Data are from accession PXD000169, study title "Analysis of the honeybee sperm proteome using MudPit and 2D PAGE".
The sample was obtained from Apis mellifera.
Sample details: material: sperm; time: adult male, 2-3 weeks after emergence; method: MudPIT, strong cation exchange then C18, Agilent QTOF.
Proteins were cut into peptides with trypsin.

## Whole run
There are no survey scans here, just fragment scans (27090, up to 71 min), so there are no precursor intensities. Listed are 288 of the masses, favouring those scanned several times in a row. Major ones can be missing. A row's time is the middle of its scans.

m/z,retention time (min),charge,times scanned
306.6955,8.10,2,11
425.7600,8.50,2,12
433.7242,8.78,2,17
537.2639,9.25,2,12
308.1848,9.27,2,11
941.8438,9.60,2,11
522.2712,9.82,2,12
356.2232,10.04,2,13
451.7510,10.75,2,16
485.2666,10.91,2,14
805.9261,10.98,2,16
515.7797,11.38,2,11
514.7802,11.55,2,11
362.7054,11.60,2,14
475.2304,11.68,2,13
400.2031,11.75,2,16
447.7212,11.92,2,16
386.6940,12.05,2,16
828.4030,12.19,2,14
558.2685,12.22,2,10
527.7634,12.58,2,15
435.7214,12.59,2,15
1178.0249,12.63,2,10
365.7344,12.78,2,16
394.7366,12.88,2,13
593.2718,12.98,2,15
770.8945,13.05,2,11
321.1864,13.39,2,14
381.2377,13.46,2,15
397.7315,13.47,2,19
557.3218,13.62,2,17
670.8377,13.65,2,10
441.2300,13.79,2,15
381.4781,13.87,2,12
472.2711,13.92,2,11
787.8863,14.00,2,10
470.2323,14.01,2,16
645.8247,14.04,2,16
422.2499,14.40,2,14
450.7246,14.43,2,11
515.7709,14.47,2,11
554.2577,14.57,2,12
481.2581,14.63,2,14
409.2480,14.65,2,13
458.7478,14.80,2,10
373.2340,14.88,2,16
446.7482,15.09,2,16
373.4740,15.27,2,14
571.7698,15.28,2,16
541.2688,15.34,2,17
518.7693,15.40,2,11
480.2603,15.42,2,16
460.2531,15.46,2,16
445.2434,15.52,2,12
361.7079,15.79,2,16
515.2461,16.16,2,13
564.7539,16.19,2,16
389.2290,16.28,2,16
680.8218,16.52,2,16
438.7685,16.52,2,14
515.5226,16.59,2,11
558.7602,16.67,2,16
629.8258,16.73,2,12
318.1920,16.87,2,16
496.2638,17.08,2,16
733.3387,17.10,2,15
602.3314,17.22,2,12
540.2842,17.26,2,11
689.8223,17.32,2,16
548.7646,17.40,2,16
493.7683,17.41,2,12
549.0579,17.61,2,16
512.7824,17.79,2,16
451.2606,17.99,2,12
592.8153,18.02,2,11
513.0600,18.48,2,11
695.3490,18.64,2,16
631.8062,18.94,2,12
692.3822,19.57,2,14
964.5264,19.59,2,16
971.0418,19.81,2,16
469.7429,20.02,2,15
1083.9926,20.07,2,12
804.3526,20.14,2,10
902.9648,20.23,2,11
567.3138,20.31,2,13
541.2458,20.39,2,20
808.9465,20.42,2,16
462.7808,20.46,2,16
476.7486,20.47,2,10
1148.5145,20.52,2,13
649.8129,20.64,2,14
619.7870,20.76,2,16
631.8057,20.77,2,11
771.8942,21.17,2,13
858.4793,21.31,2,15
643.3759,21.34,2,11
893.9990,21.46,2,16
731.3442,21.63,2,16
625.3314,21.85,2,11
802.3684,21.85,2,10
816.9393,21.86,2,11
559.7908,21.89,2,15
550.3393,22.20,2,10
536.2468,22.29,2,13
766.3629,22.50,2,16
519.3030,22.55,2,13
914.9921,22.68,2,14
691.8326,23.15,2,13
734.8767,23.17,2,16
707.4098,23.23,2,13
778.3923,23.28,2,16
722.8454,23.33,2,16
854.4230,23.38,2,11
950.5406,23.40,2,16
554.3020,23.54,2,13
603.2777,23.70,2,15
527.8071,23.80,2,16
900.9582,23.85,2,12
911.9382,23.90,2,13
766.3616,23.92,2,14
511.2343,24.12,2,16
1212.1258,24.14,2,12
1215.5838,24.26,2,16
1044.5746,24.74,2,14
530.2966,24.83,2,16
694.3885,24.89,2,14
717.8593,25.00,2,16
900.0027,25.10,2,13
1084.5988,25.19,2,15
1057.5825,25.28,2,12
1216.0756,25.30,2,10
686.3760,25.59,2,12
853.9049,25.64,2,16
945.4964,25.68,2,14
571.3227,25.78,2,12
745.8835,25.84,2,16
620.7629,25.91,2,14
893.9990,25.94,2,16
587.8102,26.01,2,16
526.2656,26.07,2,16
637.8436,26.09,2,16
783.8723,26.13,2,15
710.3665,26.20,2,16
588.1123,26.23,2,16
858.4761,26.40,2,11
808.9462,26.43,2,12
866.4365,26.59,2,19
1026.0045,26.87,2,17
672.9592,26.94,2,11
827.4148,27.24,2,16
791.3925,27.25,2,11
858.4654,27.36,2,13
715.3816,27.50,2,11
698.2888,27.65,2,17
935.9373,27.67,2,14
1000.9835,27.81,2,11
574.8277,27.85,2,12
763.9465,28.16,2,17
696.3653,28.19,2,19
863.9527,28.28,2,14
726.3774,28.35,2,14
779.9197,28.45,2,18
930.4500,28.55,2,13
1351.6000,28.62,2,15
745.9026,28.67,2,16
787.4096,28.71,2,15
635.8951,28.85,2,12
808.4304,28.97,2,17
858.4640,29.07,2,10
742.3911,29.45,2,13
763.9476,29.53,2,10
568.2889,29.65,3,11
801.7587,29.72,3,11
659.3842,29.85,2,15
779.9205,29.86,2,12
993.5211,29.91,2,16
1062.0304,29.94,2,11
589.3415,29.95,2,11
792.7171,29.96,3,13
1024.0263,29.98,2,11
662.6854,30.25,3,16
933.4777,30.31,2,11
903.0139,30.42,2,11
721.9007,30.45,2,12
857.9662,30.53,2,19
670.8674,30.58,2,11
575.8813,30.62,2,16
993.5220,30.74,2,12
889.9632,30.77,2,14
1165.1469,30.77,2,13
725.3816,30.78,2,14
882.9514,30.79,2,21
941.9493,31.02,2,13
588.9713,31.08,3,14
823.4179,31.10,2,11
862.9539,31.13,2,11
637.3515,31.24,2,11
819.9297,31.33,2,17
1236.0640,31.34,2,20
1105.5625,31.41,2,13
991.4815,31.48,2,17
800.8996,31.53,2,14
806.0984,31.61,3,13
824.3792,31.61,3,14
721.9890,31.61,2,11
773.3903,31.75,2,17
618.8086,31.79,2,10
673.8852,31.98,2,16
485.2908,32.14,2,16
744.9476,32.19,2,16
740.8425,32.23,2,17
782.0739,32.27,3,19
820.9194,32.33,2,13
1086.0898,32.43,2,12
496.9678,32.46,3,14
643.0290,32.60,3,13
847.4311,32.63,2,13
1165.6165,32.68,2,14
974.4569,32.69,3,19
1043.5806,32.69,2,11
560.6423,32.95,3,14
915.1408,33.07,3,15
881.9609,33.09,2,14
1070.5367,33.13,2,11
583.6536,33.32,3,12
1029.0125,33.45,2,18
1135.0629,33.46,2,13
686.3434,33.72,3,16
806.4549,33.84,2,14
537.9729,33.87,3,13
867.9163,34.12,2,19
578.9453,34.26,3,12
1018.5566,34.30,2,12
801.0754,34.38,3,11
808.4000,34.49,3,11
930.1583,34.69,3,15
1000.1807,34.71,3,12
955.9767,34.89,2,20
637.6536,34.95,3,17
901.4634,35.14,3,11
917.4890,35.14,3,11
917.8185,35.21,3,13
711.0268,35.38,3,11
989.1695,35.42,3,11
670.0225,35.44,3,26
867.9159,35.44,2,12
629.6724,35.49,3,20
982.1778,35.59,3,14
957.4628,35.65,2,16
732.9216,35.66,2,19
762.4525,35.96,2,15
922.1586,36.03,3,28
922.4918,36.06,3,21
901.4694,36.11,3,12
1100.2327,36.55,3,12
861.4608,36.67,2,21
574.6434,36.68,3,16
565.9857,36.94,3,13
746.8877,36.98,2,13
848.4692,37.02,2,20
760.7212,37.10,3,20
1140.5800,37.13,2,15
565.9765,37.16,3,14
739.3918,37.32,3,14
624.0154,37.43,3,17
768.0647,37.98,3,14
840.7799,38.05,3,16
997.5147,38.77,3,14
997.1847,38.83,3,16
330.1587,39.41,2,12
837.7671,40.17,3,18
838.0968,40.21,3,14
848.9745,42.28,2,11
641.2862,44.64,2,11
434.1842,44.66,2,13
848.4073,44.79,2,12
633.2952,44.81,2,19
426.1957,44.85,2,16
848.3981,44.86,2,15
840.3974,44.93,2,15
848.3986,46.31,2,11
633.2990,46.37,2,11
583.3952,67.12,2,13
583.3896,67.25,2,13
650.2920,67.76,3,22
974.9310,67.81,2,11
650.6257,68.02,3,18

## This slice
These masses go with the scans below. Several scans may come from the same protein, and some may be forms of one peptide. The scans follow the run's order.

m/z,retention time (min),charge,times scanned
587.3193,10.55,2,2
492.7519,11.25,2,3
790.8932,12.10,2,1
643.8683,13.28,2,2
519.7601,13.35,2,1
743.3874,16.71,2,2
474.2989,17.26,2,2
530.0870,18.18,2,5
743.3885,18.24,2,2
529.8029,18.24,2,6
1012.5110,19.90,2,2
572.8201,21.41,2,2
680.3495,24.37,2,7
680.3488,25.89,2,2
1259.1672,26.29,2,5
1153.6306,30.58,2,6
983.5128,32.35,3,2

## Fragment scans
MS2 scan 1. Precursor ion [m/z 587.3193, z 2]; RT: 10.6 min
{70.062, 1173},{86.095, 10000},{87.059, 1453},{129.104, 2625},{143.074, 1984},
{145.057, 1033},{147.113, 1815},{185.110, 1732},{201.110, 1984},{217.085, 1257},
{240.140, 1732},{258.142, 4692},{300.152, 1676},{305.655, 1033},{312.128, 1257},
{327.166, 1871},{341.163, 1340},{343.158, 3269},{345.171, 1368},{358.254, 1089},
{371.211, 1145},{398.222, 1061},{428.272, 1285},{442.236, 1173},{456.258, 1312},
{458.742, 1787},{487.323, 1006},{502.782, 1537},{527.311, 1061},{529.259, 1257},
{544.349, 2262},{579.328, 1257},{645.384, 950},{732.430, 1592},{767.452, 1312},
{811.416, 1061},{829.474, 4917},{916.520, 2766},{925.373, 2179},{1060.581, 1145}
Candidates, best first:
1. SGLSPSTGIVQK - 0.90
Matched peaks: Imm-P 70.062; Imm-L/I 86.095; y1-H2O 129.104; b2 145.057; y1 147.113; b3-H2O 240.140; b3 258.142; b4-H2O 327.166; internal PSTG 343.158; b4 345.171; b5 442.236; y9++ 458.742; y4 487.323; y5-NH3 527.311; b6 529.259; y5 544.349; y6 645.384; y7 732.430; y8 829.474; y9 916.520

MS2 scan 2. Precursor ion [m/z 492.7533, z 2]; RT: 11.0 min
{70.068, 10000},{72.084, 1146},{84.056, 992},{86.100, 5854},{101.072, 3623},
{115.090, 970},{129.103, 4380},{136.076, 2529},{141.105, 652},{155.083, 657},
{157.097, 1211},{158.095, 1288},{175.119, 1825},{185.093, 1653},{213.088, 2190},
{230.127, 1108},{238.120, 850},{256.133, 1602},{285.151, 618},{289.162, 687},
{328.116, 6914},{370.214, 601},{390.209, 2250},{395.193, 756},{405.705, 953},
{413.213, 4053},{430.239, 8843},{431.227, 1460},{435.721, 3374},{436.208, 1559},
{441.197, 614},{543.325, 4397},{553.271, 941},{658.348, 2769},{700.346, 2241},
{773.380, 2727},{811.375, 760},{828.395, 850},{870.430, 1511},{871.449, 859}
Candidates, best first:
1. GVQFYTGGR - 0.90
Matched peaks: Imm-Q 101.072; a2 129.103; Imm-Y 136.076; b2 157.097; y1-NH3 158.095; y1 175.119; b3 285.151; y3 289.162; y4 390.209; y7-H2O++ 405.705; y5 553.271; y6 700.346; y7-NH3 811.375; y7 828.395

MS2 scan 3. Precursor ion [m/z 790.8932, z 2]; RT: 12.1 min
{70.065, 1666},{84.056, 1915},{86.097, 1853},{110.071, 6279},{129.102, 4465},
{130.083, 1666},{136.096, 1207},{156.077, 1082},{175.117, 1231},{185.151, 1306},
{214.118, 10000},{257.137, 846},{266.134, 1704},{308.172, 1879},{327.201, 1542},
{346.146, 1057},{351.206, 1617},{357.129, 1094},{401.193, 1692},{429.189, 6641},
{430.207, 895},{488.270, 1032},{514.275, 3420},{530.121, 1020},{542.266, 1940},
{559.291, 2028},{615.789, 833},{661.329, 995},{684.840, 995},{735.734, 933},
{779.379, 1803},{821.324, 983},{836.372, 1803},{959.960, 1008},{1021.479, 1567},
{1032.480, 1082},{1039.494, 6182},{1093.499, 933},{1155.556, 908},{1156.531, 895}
Candidates, best first:
1. YAGHIPYGYAHFGK - 0.90
Matched peaks: Imm-P 70.065; Imm-L/I 86.097; Imm-H 110.071; y1-H2O 129.102; y1-NH3 130.083; internal GHI 308.172; y3 351.206; a4 401.193; b4 429.189; b8++ 430.207; y4 488.270; a5 514.275; b5 542.266; y5 559.291; b11++ 615.789; y7 779.379; y9 1039.494; b10 1093.499

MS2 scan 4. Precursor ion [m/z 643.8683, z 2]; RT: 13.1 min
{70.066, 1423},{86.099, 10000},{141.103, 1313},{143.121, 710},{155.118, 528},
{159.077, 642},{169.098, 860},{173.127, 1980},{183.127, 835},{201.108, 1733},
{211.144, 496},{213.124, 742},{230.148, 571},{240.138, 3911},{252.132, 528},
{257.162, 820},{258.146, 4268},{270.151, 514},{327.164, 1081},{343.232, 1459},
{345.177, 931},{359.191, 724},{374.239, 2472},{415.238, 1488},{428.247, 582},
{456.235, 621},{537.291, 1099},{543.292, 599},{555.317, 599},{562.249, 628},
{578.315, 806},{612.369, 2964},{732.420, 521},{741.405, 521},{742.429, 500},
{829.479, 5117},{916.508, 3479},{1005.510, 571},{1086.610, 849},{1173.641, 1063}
Against scan 1, the neutral mass is about 113.10 Da heavier. Shared peaks include that scan's y7, y8 and y9.
Candidates, best first:
1. ISGLSPSTGIVQK - 0.99
Matched peaks: Imm-P 70.066; Imm-L/I 86.099; internal TG 159.077; a2 173.127; a3 230.148; b3-H2O 240.138; y2-H2O 257.162; b3 258.146; internal SGLS 345.177; internal STGI 359.191; y3 374.239; y8++ 415.238; b6-H2O 537.291; b6 555.317; y12-H2O++ 578.315; y7 732.420; y8 829.479; y9 916.508; y11 1086.610; y12 1173.641

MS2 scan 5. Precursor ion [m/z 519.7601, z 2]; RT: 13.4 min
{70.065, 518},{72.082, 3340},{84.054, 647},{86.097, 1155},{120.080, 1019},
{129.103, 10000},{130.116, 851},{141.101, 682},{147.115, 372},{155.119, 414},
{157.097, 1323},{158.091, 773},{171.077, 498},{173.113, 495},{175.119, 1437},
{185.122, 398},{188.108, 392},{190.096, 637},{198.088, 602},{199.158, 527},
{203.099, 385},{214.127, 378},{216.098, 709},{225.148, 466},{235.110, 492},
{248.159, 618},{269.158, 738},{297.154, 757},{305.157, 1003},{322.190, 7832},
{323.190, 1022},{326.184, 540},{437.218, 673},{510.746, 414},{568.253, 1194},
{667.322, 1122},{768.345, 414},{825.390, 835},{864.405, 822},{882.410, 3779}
Candidates, best first:
1. GVGGTVMDFR - 0.90
Matched peaks: Imm-V 72.082; Imm-F 120.080; a2 129.103; b2 157.097; y1-NH3 158.091; y1 175.119; internal GGT-H2O 198.088; internal GGT 216.098; y2-NH3 305.157; y2 322.190; y2 isotope 323.190; y3 437.218; p-H2O++ 510.746; y4 568.253; y5 667.322; y7 825.390; b9 864.405; y8 882.410

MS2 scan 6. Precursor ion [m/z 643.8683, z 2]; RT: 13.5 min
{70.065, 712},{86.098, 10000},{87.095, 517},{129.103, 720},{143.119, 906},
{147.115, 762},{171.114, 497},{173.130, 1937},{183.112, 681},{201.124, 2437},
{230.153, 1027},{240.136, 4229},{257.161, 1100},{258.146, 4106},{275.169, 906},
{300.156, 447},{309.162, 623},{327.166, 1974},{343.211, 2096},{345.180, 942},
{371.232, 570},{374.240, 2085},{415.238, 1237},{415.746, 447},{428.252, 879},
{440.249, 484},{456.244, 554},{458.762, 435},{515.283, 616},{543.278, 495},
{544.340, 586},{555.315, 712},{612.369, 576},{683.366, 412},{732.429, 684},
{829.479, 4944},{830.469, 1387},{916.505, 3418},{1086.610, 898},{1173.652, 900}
Same precursor as scan 4 and at about the same time. Shared peaks include scan 4's b6, y3, y7, y8, y8++, y9, y11 and y12.
Candidates, best first:
1. ISGLSPSTGIVQK - 0.99
Matched peaks: Imm-P 70.065; Imm-L/I 86.098; y1-H2O 129.103; internal GL-CO 143.119; y1 147.115; internal GL 171.114; a2 173.130; b2-H2O 183.112; b2 201.124; a3 230.153; b3-H2O 240.136; y2-H2O 257.161; b3 258.146; y2 275.169; internal SGLS 345.180; b4 371.232; y3 374.240; y8++ 415.238; y8++ isotope 415.746; b5-H2O 440.249; internal PSTGI 456.244; y9++ 458.762; y10++ 515.283; y5 544.340; b6 555.315; y7 732.429; y8 829.479; y8 isotope 830.469; y9 916.505; y11 1086.610; y12 1173.652

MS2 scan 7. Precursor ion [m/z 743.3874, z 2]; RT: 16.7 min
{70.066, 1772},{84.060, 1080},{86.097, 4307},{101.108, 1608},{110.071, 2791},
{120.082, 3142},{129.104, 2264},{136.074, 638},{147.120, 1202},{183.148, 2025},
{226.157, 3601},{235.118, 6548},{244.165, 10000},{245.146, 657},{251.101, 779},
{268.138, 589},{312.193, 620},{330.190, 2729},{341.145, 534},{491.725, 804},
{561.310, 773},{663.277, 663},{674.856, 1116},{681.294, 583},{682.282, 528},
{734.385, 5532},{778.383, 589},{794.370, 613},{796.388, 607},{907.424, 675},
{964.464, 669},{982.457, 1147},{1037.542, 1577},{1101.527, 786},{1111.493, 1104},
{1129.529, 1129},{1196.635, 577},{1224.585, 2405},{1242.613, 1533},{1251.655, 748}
Candidates, best first:
1. HPLTPSYEGFIPK - 0.99
Matched peaks: Imm-P 70.066; Imm-L/I 86.097; Imm-K 101.108; Imm-H 110.071; Imm-F 120.082; y1-H2O 129.104; Imm-Y 136.074; y2-H2O 226.157; b2 235.118; y2 244.165; internal SY 251.101; internal PLT 312.193; b3-H2O 330.190; y12++ 674.856; internal PSYEGF 681.294; p-H2O++ 734.385; b7-H2O 778.383; b7 796.388; b8-H2O 907.424; b9 982.457; a10 1101.527; b10 1129.529; b11-H2O 1224.585; b11 1242.613; y11 1251.655

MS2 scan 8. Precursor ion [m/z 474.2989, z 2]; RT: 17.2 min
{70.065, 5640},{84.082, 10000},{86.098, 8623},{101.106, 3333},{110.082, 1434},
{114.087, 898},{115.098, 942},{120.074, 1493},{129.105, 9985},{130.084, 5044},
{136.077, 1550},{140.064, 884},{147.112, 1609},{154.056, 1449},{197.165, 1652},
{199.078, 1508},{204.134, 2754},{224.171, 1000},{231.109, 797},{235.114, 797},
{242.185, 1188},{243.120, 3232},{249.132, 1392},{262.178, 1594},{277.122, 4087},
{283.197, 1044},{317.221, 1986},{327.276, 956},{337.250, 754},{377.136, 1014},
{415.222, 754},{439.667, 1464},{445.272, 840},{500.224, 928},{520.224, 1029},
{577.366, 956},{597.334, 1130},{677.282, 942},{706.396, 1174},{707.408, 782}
Candidates, best first:
1. KIEFILGK - 0.99
Matched peaks: Imm-K-NH3 84.082; Imm-L/I 86.098; a1 101.106; y1-H2O 129.105; y1-NH3 130.084; y1 147.112; y2 204.134; b2-H2O 224.171; b2 242.185; y3 317.221; y5 577.366

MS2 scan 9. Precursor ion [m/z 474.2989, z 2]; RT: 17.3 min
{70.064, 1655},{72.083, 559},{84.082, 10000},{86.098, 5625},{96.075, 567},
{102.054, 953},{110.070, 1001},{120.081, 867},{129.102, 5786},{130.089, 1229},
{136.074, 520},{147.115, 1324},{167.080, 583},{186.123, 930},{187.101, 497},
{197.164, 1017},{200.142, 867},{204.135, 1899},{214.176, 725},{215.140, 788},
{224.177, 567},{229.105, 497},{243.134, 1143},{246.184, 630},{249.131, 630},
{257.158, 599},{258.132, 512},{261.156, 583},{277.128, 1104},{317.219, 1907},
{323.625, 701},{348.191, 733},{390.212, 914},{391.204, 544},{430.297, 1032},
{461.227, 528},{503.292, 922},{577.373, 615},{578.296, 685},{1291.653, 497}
The same precursor as scan 8 and at about the same time. Shared peaks include scan 8's y1, y2, y3 and y5.
Candidates, best first:
1. KIEFILGK - 0.99
Matched peaks: Imm-K-NH3 84.082; Imm-L/I 86.098; Imm-E 102.054; Imm-F 120.081; y1-H2O 129.102; y1-NH3 130.089; y1 147.115; y2-H2O 186.123; y2 204.135; b2-H2O 224.177; y3 317.219; internal IEFI 503.292; y5 577.373

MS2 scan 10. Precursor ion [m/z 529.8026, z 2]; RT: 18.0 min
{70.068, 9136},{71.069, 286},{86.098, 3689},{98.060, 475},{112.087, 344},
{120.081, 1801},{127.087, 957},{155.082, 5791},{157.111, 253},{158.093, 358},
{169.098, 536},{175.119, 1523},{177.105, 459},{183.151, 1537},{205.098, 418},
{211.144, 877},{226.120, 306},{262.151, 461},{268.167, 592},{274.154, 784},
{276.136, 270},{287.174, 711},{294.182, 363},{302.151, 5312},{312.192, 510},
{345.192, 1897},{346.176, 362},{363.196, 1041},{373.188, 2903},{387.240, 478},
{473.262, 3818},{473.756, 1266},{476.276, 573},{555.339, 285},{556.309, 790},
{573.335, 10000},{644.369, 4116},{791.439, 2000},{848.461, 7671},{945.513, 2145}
Candidates, best first: no peptide assigned

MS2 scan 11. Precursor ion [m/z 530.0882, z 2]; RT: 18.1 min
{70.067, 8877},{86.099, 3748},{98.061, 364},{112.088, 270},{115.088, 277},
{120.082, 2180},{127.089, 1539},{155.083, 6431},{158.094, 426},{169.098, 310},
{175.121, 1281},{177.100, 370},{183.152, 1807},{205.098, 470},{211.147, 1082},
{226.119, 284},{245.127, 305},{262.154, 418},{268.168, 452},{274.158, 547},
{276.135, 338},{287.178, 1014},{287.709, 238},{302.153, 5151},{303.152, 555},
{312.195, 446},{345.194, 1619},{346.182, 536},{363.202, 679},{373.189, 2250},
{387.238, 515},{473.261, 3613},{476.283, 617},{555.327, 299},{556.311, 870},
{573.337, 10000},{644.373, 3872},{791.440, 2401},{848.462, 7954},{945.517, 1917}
Candidates, best first: unidentified

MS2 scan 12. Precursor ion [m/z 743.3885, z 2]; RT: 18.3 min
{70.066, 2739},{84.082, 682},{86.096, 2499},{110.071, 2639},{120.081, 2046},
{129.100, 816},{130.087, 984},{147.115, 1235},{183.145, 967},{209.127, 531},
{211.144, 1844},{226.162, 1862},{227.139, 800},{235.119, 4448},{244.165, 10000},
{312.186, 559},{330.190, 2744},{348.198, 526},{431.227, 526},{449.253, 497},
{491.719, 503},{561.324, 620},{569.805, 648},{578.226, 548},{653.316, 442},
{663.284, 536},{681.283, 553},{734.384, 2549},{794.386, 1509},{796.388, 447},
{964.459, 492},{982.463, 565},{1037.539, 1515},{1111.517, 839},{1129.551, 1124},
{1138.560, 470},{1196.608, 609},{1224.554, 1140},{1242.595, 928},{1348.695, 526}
Same precursor as scan 7, but 2 min later. Shared peaks include that scan's b2, b7, b9, b10, b11 and y2.
Candidates, best first:
1. HPLTPSYEGFIPK - 0.99
Matched peaks: Imm-P 70.066; Imm-K-NH3 84.082; Imm-L/I 86.096; Imm-H 110.071; Imm-F 120.081; y1-H2O 129.100; y1-NH3 130.087; y1 147.115; internal PL-CO 183.145; internal PL 211.144; y2-NH3 227.139; b2 235.119; y2 244.165; internal PLT 312.186; b3-H2O 330.190; b3 348.198; b4-H2O 431.227; b4 449.253; b9++ 491.719; y5 561.324; y10++ 569.805; internal PSYEGF 681.283; p-H2O++ 734.384; b7 796.388; b9-H2O 964.459; b9 982.463; y9 1037.539; b10-H2O 1111.517; b10 1129.551; y10 1138.560; b11 1242.595; y12 1348.695

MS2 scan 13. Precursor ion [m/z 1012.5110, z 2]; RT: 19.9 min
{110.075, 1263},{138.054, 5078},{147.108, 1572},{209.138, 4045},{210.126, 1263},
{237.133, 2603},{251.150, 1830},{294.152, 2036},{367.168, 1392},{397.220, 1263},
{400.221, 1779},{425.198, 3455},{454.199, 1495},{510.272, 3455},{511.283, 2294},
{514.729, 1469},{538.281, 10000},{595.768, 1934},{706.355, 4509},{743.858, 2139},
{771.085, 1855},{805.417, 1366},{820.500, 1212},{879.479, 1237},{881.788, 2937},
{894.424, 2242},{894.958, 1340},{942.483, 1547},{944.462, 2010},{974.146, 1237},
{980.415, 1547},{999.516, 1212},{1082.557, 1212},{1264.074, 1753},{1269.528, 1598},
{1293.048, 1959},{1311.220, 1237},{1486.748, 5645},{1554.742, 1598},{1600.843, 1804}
Candidates, best first:
1. HVGMLPNYLGHVPGETFR - 0.90
Matched peaks: a1 110.075; a2 209.138; b2 237.133; b3 294.152; b4 425.198; b5 538.281; y6 706.355; y13++ 743.858; y7 805.417; y16++ 894.424; y8 942.483; y9 999.516; b10 1082.557; y13 1486.748

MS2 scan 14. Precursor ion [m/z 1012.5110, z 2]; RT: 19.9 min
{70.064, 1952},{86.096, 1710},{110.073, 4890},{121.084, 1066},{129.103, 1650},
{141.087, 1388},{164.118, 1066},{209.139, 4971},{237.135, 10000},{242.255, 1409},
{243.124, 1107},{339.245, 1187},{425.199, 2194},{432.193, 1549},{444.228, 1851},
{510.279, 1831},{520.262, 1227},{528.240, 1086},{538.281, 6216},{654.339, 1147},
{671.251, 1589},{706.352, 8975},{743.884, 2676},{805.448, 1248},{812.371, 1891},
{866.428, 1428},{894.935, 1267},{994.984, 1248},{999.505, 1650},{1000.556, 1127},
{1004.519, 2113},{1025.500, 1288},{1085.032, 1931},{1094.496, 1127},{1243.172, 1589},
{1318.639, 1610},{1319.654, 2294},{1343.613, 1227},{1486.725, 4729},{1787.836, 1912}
Same precursor as scan 13 and at about the same time. Recurring here: that scan's b2, b4, b5, y6, y9 and y13.
Candidates, best first:
1. HVGMLPNYLGHVPGETFR - 0.90
Matched peaks: Imm-P 70.064; Imm-L/I 86.096; Imm-H 110.073; a2 209.139; b2 237.135; b4 425.199; a5 510.279; b5-H2O 520.262; b5 538.281; y6 706.352; y13++ 743.884; y7 805.448; y9 999.505; b9 1025.500; b12 1318.639; b12 isotope 1319.654; y13 1486.725; y16 1787.836

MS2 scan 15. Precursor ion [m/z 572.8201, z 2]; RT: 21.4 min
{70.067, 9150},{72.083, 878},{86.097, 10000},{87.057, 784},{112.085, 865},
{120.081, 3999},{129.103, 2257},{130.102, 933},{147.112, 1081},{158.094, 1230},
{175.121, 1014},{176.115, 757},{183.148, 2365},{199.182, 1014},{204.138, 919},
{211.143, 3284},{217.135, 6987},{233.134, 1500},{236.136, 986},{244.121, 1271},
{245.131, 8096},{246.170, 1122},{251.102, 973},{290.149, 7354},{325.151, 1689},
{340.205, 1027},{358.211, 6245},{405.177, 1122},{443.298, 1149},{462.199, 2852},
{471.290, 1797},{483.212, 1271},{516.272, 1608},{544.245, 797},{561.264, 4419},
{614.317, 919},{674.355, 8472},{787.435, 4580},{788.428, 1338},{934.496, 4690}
Candidates, best first:
1. LPFIIVGDDR - 0.99
Matched peaks: Imm-P 70.067; Imm-V 72.083; Imm-L/I 86.097; Imm-R-NH3 112.085; Imm-F 120.081; y1-NH3 158.094; y1 175.121; a2 183.148; b2 211.143; internal PF-CO 217.135; internal PF 245.131; y2 290.149; b3-H2O 340.205; b3 358.211; y3 405.177; a4 443.298; y4 462.199; b4 471.290; y9++ 516.272; y5-NH3 544.245; y5 561.264; y6 674.355; y7 787.435; y7 isotope 788.428; y8 934.496

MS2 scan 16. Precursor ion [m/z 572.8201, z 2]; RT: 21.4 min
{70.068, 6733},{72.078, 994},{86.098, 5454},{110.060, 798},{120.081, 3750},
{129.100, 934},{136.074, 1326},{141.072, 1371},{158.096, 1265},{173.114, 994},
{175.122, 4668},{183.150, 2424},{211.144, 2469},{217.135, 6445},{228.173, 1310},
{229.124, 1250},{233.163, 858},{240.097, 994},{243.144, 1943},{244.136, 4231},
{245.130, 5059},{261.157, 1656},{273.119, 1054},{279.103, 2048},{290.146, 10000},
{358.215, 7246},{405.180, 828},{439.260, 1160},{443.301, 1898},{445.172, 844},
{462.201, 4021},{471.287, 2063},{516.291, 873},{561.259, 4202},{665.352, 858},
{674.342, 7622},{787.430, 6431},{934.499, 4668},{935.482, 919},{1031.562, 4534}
The same precursor as scan 15 and at about the same time. Shared peaks include that scan's y1, y2, y3, y4, y5, y6, y7 and y8.
Candidates, best first:
1. LPFIIVGDDR - 0.99
Matched peaks: Imm-P 70.068; Imm-V 72.078; Imm-L/I 86.098; Imm-F 120.081; y1-NH3 158.096; y1 175.122; a2 183.150; b2 211.144; internal PF-CO 217.135; internal FI-CO 233.163; internal PF 245.130; internal FI 261.157; y2-NH3 273.119; y2 290.146; b3 358.215; y3 405.180; a4 443.301; y4-NH3 445.172; y4 462.201; b4 471.287; y9++ 516.291; y5 561.259; y6 674.342; y7 787.430; y8 934.499; y9 1031.562

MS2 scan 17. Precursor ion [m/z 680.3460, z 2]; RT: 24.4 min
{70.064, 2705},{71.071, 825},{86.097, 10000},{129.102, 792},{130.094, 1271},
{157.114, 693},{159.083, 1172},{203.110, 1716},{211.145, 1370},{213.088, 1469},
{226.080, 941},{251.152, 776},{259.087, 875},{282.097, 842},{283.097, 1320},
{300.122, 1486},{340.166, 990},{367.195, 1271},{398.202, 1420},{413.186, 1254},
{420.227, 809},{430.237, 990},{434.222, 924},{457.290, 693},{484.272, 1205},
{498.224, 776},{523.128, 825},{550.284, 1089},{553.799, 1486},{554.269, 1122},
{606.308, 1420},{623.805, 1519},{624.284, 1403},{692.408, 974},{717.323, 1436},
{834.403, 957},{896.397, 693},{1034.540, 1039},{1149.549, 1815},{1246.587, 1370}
Candidates, best first:
1. IPDSLVEWSWK - 0.99
Matched peaks: Imm-P 70.064; Imm-L/I 86.097; y1-H2O 129.102; b2 211.145; internal PD 213.088; internal PDS 300.122; y3 420.227; y4 606.308; y10++ 623.805; y5-H2O 717.323; y6 834.403; y8 1034.540; y9 1149.549; y10 1246.587

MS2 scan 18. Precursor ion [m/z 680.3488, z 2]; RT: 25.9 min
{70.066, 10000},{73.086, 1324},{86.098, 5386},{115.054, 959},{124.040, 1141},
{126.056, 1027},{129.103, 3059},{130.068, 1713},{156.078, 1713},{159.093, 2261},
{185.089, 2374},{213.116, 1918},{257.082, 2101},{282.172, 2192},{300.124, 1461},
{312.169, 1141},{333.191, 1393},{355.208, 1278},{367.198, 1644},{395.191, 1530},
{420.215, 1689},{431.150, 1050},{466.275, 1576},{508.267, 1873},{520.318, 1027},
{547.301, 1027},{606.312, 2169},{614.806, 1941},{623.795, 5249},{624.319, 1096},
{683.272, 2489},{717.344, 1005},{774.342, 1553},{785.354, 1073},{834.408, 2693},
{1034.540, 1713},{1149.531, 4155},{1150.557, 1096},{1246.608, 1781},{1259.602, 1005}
The same precursor as scan 17. Recurring here: that scan's y4, y6, y8, y9, y10 and y10++.
Candidates, best first:
1. IPDSLVEWSWK - 0.99
Matched peaks: Imm-P 70.066; Imm-L/I 86.098; y1-H2O 129.103; Imm-W 159.093; y2 333.191; b4-H2O 395.191; y3 420.215; b5-H2O 508.267; y4 606.312; y10-H2O++ 614.806; y10++ 623.795; y5-H2O 717.344; y6 834.408; y8 1034.540; y9 1149.531; y10 1246.608

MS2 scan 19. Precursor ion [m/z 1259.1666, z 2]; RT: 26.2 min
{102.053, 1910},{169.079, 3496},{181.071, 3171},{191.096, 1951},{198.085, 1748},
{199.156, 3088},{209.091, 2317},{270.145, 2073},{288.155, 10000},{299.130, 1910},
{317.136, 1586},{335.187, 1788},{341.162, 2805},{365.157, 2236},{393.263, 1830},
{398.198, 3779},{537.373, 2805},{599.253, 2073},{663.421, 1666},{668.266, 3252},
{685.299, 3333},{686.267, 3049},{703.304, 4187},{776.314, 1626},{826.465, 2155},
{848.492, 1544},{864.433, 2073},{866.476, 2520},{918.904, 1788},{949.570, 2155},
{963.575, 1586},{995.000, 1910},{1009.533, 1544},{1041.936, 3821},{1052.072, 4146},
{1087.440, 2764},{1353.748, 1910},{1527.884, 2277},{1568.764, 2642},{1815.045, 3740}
Candidates, best first:
1. QSTEWAPVTISRPDPPLIIQPTA - 0.90
Matched peaks: Imm-E 102.053; y2 191.096; b2-H2O 198.085; y3-H2O 270.145; y3 288.155; b3-H2O 299.130; b3 317.136; y4-H2O 398.198; b6-H2O 685.299; b6-NH3 686.267; b6 703.304; y9 949.570; b18++ 995.000; b14 1568.764; y17 1815.045

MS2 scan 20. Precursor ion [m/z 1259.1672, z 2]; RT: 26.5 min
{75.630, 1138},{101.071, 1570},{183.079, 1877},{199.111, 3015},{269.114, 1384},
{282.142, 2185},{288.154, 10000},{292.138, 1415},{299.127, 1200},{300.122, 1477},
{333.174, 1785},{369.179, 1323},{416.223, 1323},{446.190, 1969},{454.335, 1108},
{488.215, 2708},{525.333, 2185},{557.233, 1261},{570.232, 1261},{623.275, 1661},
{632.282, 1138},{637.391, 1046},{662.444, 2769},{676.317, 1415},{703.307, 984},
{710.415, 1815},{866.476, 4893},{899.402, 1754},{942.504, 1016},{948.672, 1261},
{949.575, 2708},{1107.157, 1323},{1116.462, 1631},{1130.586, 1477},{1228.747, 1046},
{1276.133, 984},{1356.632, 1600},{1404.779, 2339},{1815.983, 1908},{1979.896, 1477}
Same precursor as scan 19 and at about the same time. The peaks in common include scan 19's b6, y3 and y9.
Candidates, best first:
1. QSTEWAPVTISRPDPPLIIQPTA - 0.90
Matched peaks: a1 101.071; y3 288.154; b3-H2O 299.127; b3-NH3 300.122; y4 416.223; b4 446.190; internal TEWA 488.215; b5 632.282; b6 703.307; b8 899.402; y9 949.575; y13 1404.779

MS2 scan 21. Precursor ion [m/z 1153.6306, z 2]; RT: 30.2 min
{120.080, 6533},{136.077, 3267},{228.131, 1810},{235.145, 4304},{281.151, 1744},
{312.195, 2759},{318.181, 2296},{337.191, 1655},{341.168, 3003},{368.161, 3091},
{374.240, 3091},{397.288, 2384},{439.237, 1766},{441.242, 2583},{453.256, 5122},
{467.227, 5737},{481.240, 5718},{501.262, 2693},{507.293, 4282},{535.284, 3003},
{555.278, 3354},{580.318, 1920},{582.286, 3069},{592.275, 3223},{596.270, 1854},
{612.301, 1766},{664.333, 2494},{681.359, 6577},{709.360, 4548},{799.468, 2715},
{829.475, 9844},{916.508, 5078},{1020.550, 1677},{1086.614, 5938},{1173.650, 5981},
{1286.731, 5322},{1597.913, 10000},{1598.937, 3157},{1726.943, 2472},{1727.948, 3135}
Relative to scan 4, the neutral mass is about 1019.52 Da heavier. Shared peaks include scan 4's y3, y8, y9, y11 and y12.
Candidates, best first:
1. LGFYVEPTLISGLSPSTGIVQK - 0.90
Matched peaks: Imm-F 120.080; Imm-Y 136.077; internal VQ 228.131; internal PTL 312.195; b3 318.181; internal GFY 368.161; y3 374.240; a4 453.256; internal GFYV 467.227; b4 481.240; b5 580.318; a6 681.359; b6 709.360; y16++ 799.468; y8 829.475; y9 916.508; b9 1020.550; y11 1086.614; y12 1173.650; y13 1286.731; y16 1597.913; y16 isotope 1598.937; y17 1726.943; y17 isotope 1727.948

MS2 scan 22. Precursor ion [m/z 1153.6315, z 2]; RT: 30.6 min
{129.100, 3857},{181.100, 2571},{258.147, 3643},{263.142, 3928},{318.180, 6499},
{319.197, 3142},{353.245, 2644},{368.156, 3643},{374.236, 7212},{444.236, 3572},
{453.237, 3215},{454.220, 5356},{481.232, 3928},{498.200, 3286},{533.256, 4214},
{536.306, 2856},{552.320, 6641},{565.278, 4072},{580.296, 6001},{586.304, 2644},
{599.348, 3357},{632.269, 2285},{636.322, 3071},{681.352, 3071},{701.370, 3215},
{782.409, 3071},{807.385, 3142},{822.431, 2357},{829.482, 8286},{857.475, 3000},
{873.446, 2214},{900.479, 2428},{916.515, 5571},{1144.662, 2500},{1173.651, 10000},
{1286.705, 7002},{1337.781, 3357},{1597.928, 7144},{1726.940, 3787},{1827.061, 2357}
Same precursor as scan 21 and at about the same time. The peaks in common include scan 21's b4, y3, y8, y9, y12, y13, y16 and y17.
Candidates, best first:
1. LGFYVEPTLISGLSPSTGIVQK - 0.90
Matched peaks: y1-H2O 129.100; y2-NH3 258.147; internal YV 263.142; b3 318.180; internal GFY 368.156; y3 374.236; b4 481.232; a5 552.320; b5 580.296; y8 829.482; y9 916.515; p-H2O++ 1144.662; y12 1173.651; y13 1286.705; y16 1597.928; y17 1726.940

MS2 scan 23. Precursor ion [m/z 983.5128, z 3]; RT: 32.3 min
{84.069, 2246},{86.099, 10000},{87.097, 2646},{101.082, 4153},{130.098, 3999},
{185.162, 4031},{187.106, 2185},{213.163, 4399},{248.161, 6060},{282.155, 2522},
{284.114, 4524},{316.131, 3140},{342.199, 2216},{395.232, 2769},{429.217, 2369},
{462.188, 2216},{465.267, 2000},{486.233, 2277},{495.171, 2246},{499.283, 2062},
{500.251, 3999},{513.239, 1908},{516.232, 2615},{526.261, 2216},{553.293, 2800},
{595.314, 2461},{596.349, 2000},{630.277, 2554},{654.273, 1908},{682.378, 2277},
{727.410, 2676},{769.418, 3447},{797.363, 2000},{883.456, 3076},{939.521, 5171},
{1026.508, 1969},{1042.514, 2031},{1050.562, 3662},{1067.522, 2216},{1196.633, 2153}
Candidates, best first:
1. VLEANSLEDAIAINNSVQQGLSSSLFTK - 0.90
Matched peaks: Imm-L/I 86.099; a2 185.162; internal SV 187.106; b2 213.163; y2 248.161; internal NNS 316.131; b3 342.199; y3 395.232; internal INNS 429.217; y6 682.378; b7 727.410; y7 769.418; y9 939.521; b10 1042.514; y10-NH3 1050.562

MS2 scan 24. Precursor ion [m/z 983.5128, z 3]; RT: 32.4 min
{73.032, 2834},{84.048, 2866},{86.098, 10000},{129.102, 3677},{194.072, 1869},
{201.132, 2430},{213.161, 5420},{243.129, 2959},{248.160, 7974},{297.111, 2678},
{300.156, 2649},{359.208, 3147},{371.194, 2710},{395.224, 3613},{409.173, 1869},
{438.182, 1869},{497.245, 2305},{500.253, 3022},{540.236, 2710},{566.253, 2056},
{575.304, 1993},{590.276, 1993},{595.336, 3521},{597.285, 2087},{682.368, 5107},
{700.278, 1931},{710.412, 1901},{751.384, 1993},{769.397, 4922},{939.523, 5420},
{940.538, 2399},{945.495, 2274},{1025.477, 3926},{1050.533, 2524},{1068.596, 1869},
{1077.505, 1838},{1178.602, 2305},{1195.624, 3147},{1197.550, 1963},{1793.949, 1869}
The same precursor as scan 23 and at about the same time. Shared peaks include scan 23's b2, y2, y3, y6 and y9.
Candidates, best first:
1. VLEANSLEDAIAINNSVQQGLSSSLFTK - 0.90
Matched peaks: Imm-L/I 86.098; y1-H2O 129.102; b2 213.161; internal LE 243.129; y2 248.160; internal DAI 300.156; internal DAIA 371.194; y3 395.224; y5 595.336; b6-NH3 597.285; y6 682.368; y7-H2O 751.384; y7 769.397; y9 939.523; y9 isotope 940.538; y18-NH3++ 945.495; b10-NH3 1025.477; y10-NH3 1050.533; y11-NH3 1178.602; y11 1195.624; y17 1793.949

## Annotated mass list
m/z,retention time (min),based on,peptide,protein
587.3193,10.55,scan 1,SGLSPSTGIVQK,aldehyde dehydrogenase (NAD(+)) (A0A7M7R8K7)
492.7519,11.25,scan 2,GVQFYTGGR,Aldose 1-epimerase (A0A7M7MRD1)
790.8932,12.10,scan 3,YAGHIPYGYAHFGK,UPF0605 protein CG18335 (A0A7M7R9H1)
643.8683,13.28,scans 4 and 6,ISGLSPSTGIVQK,aldehyde dehydrogenase (NAD(+)) (A0A7M7R8K7)
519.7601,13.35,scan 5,GVGGTVMDFR,Aldose 1-epimerase (A0A7M7MRD1)
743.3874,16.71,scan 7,HPLTPSYEGFIPK,UPF0605 protein CG18335 (A0A7M7R9H1)
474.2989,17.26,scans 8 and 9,KIEFILGK,Aldose 1-epimerase (A0A7M7MRD1)
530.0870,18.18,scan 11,unlabelled,-
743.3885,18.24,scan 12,HPLTPSYEGFIPK,UPF0605 protein CG18335 (A0A7M7R9H1)
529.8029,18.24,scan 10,unlabelled,-
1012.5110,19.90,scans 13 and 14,HVGMLPNYLGHVPGETFR,UPF0605 protein CG18335 (A0A7M7R9H1)
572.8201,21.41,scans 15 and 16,LPFIIVGDDR,"Dynein intermediate chain 2, ciliary isoform X1 (A0A7M7GPS9)"
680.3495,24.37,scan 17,IPDSLVEWSWK,"Dynein intermediate chain 2, ciliary isoform X1 (A0A7M7GPS9)"
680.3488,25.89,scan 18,IPDSLVEWSWK,"Dynein intermediate chain 2, ciliary isoform X1 (A0A7M7GPS9)"
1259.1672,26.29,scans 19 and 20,QSTEWAPVTISRPDPPLIIQPTA,UPF0605 protein CG18335 (A0A7M7R9H1)
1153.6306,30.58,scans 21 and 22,LGFYVEPTLISGLSPSTGIVQK,aldehyde dehydrogenase (NAD(+)) (A0A7M7R8K7)
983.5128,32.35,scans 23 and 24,VLEANSLEDAIAINNSVQQGLSSSLFTK,aldehyde dehydrogenase (NAD(+)) (A0A7M7R8K7)

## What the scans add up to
- Scans 1, 4, 6, 21, 22, 23 and 24: 4 peptides of aldehyde dehydrogenase (NAD(+)) (411140, A0A7M7R8K7). These scans cover residues 393-414 and 423-450 of its 527 residues.
- Scans 2, 5, 8 and 9: 3 peptides of Aldose 1-epimerase (LOC725351, A0A7M7MRD1). These scans cover residues 244-253, 308-316 and 371-378 of its 432 residues.
- Scans 3, 7, 12, 13, 14, 19 and 20: 4 peptides of UPF0605 protein CG18335 (551347, A0A7M7R9H1). These scans cover residues 89-101, 211-224, 245-267 and 272-289 of its 312 residues.
- Scans 15, 16, 17 and 18: 2 peptides of Dynein intermediate chain 2, ciliary isoform X1 (552070, A0A7M7GPS9). These scans cover residues 76-86 and 639-648 of its 707 residues.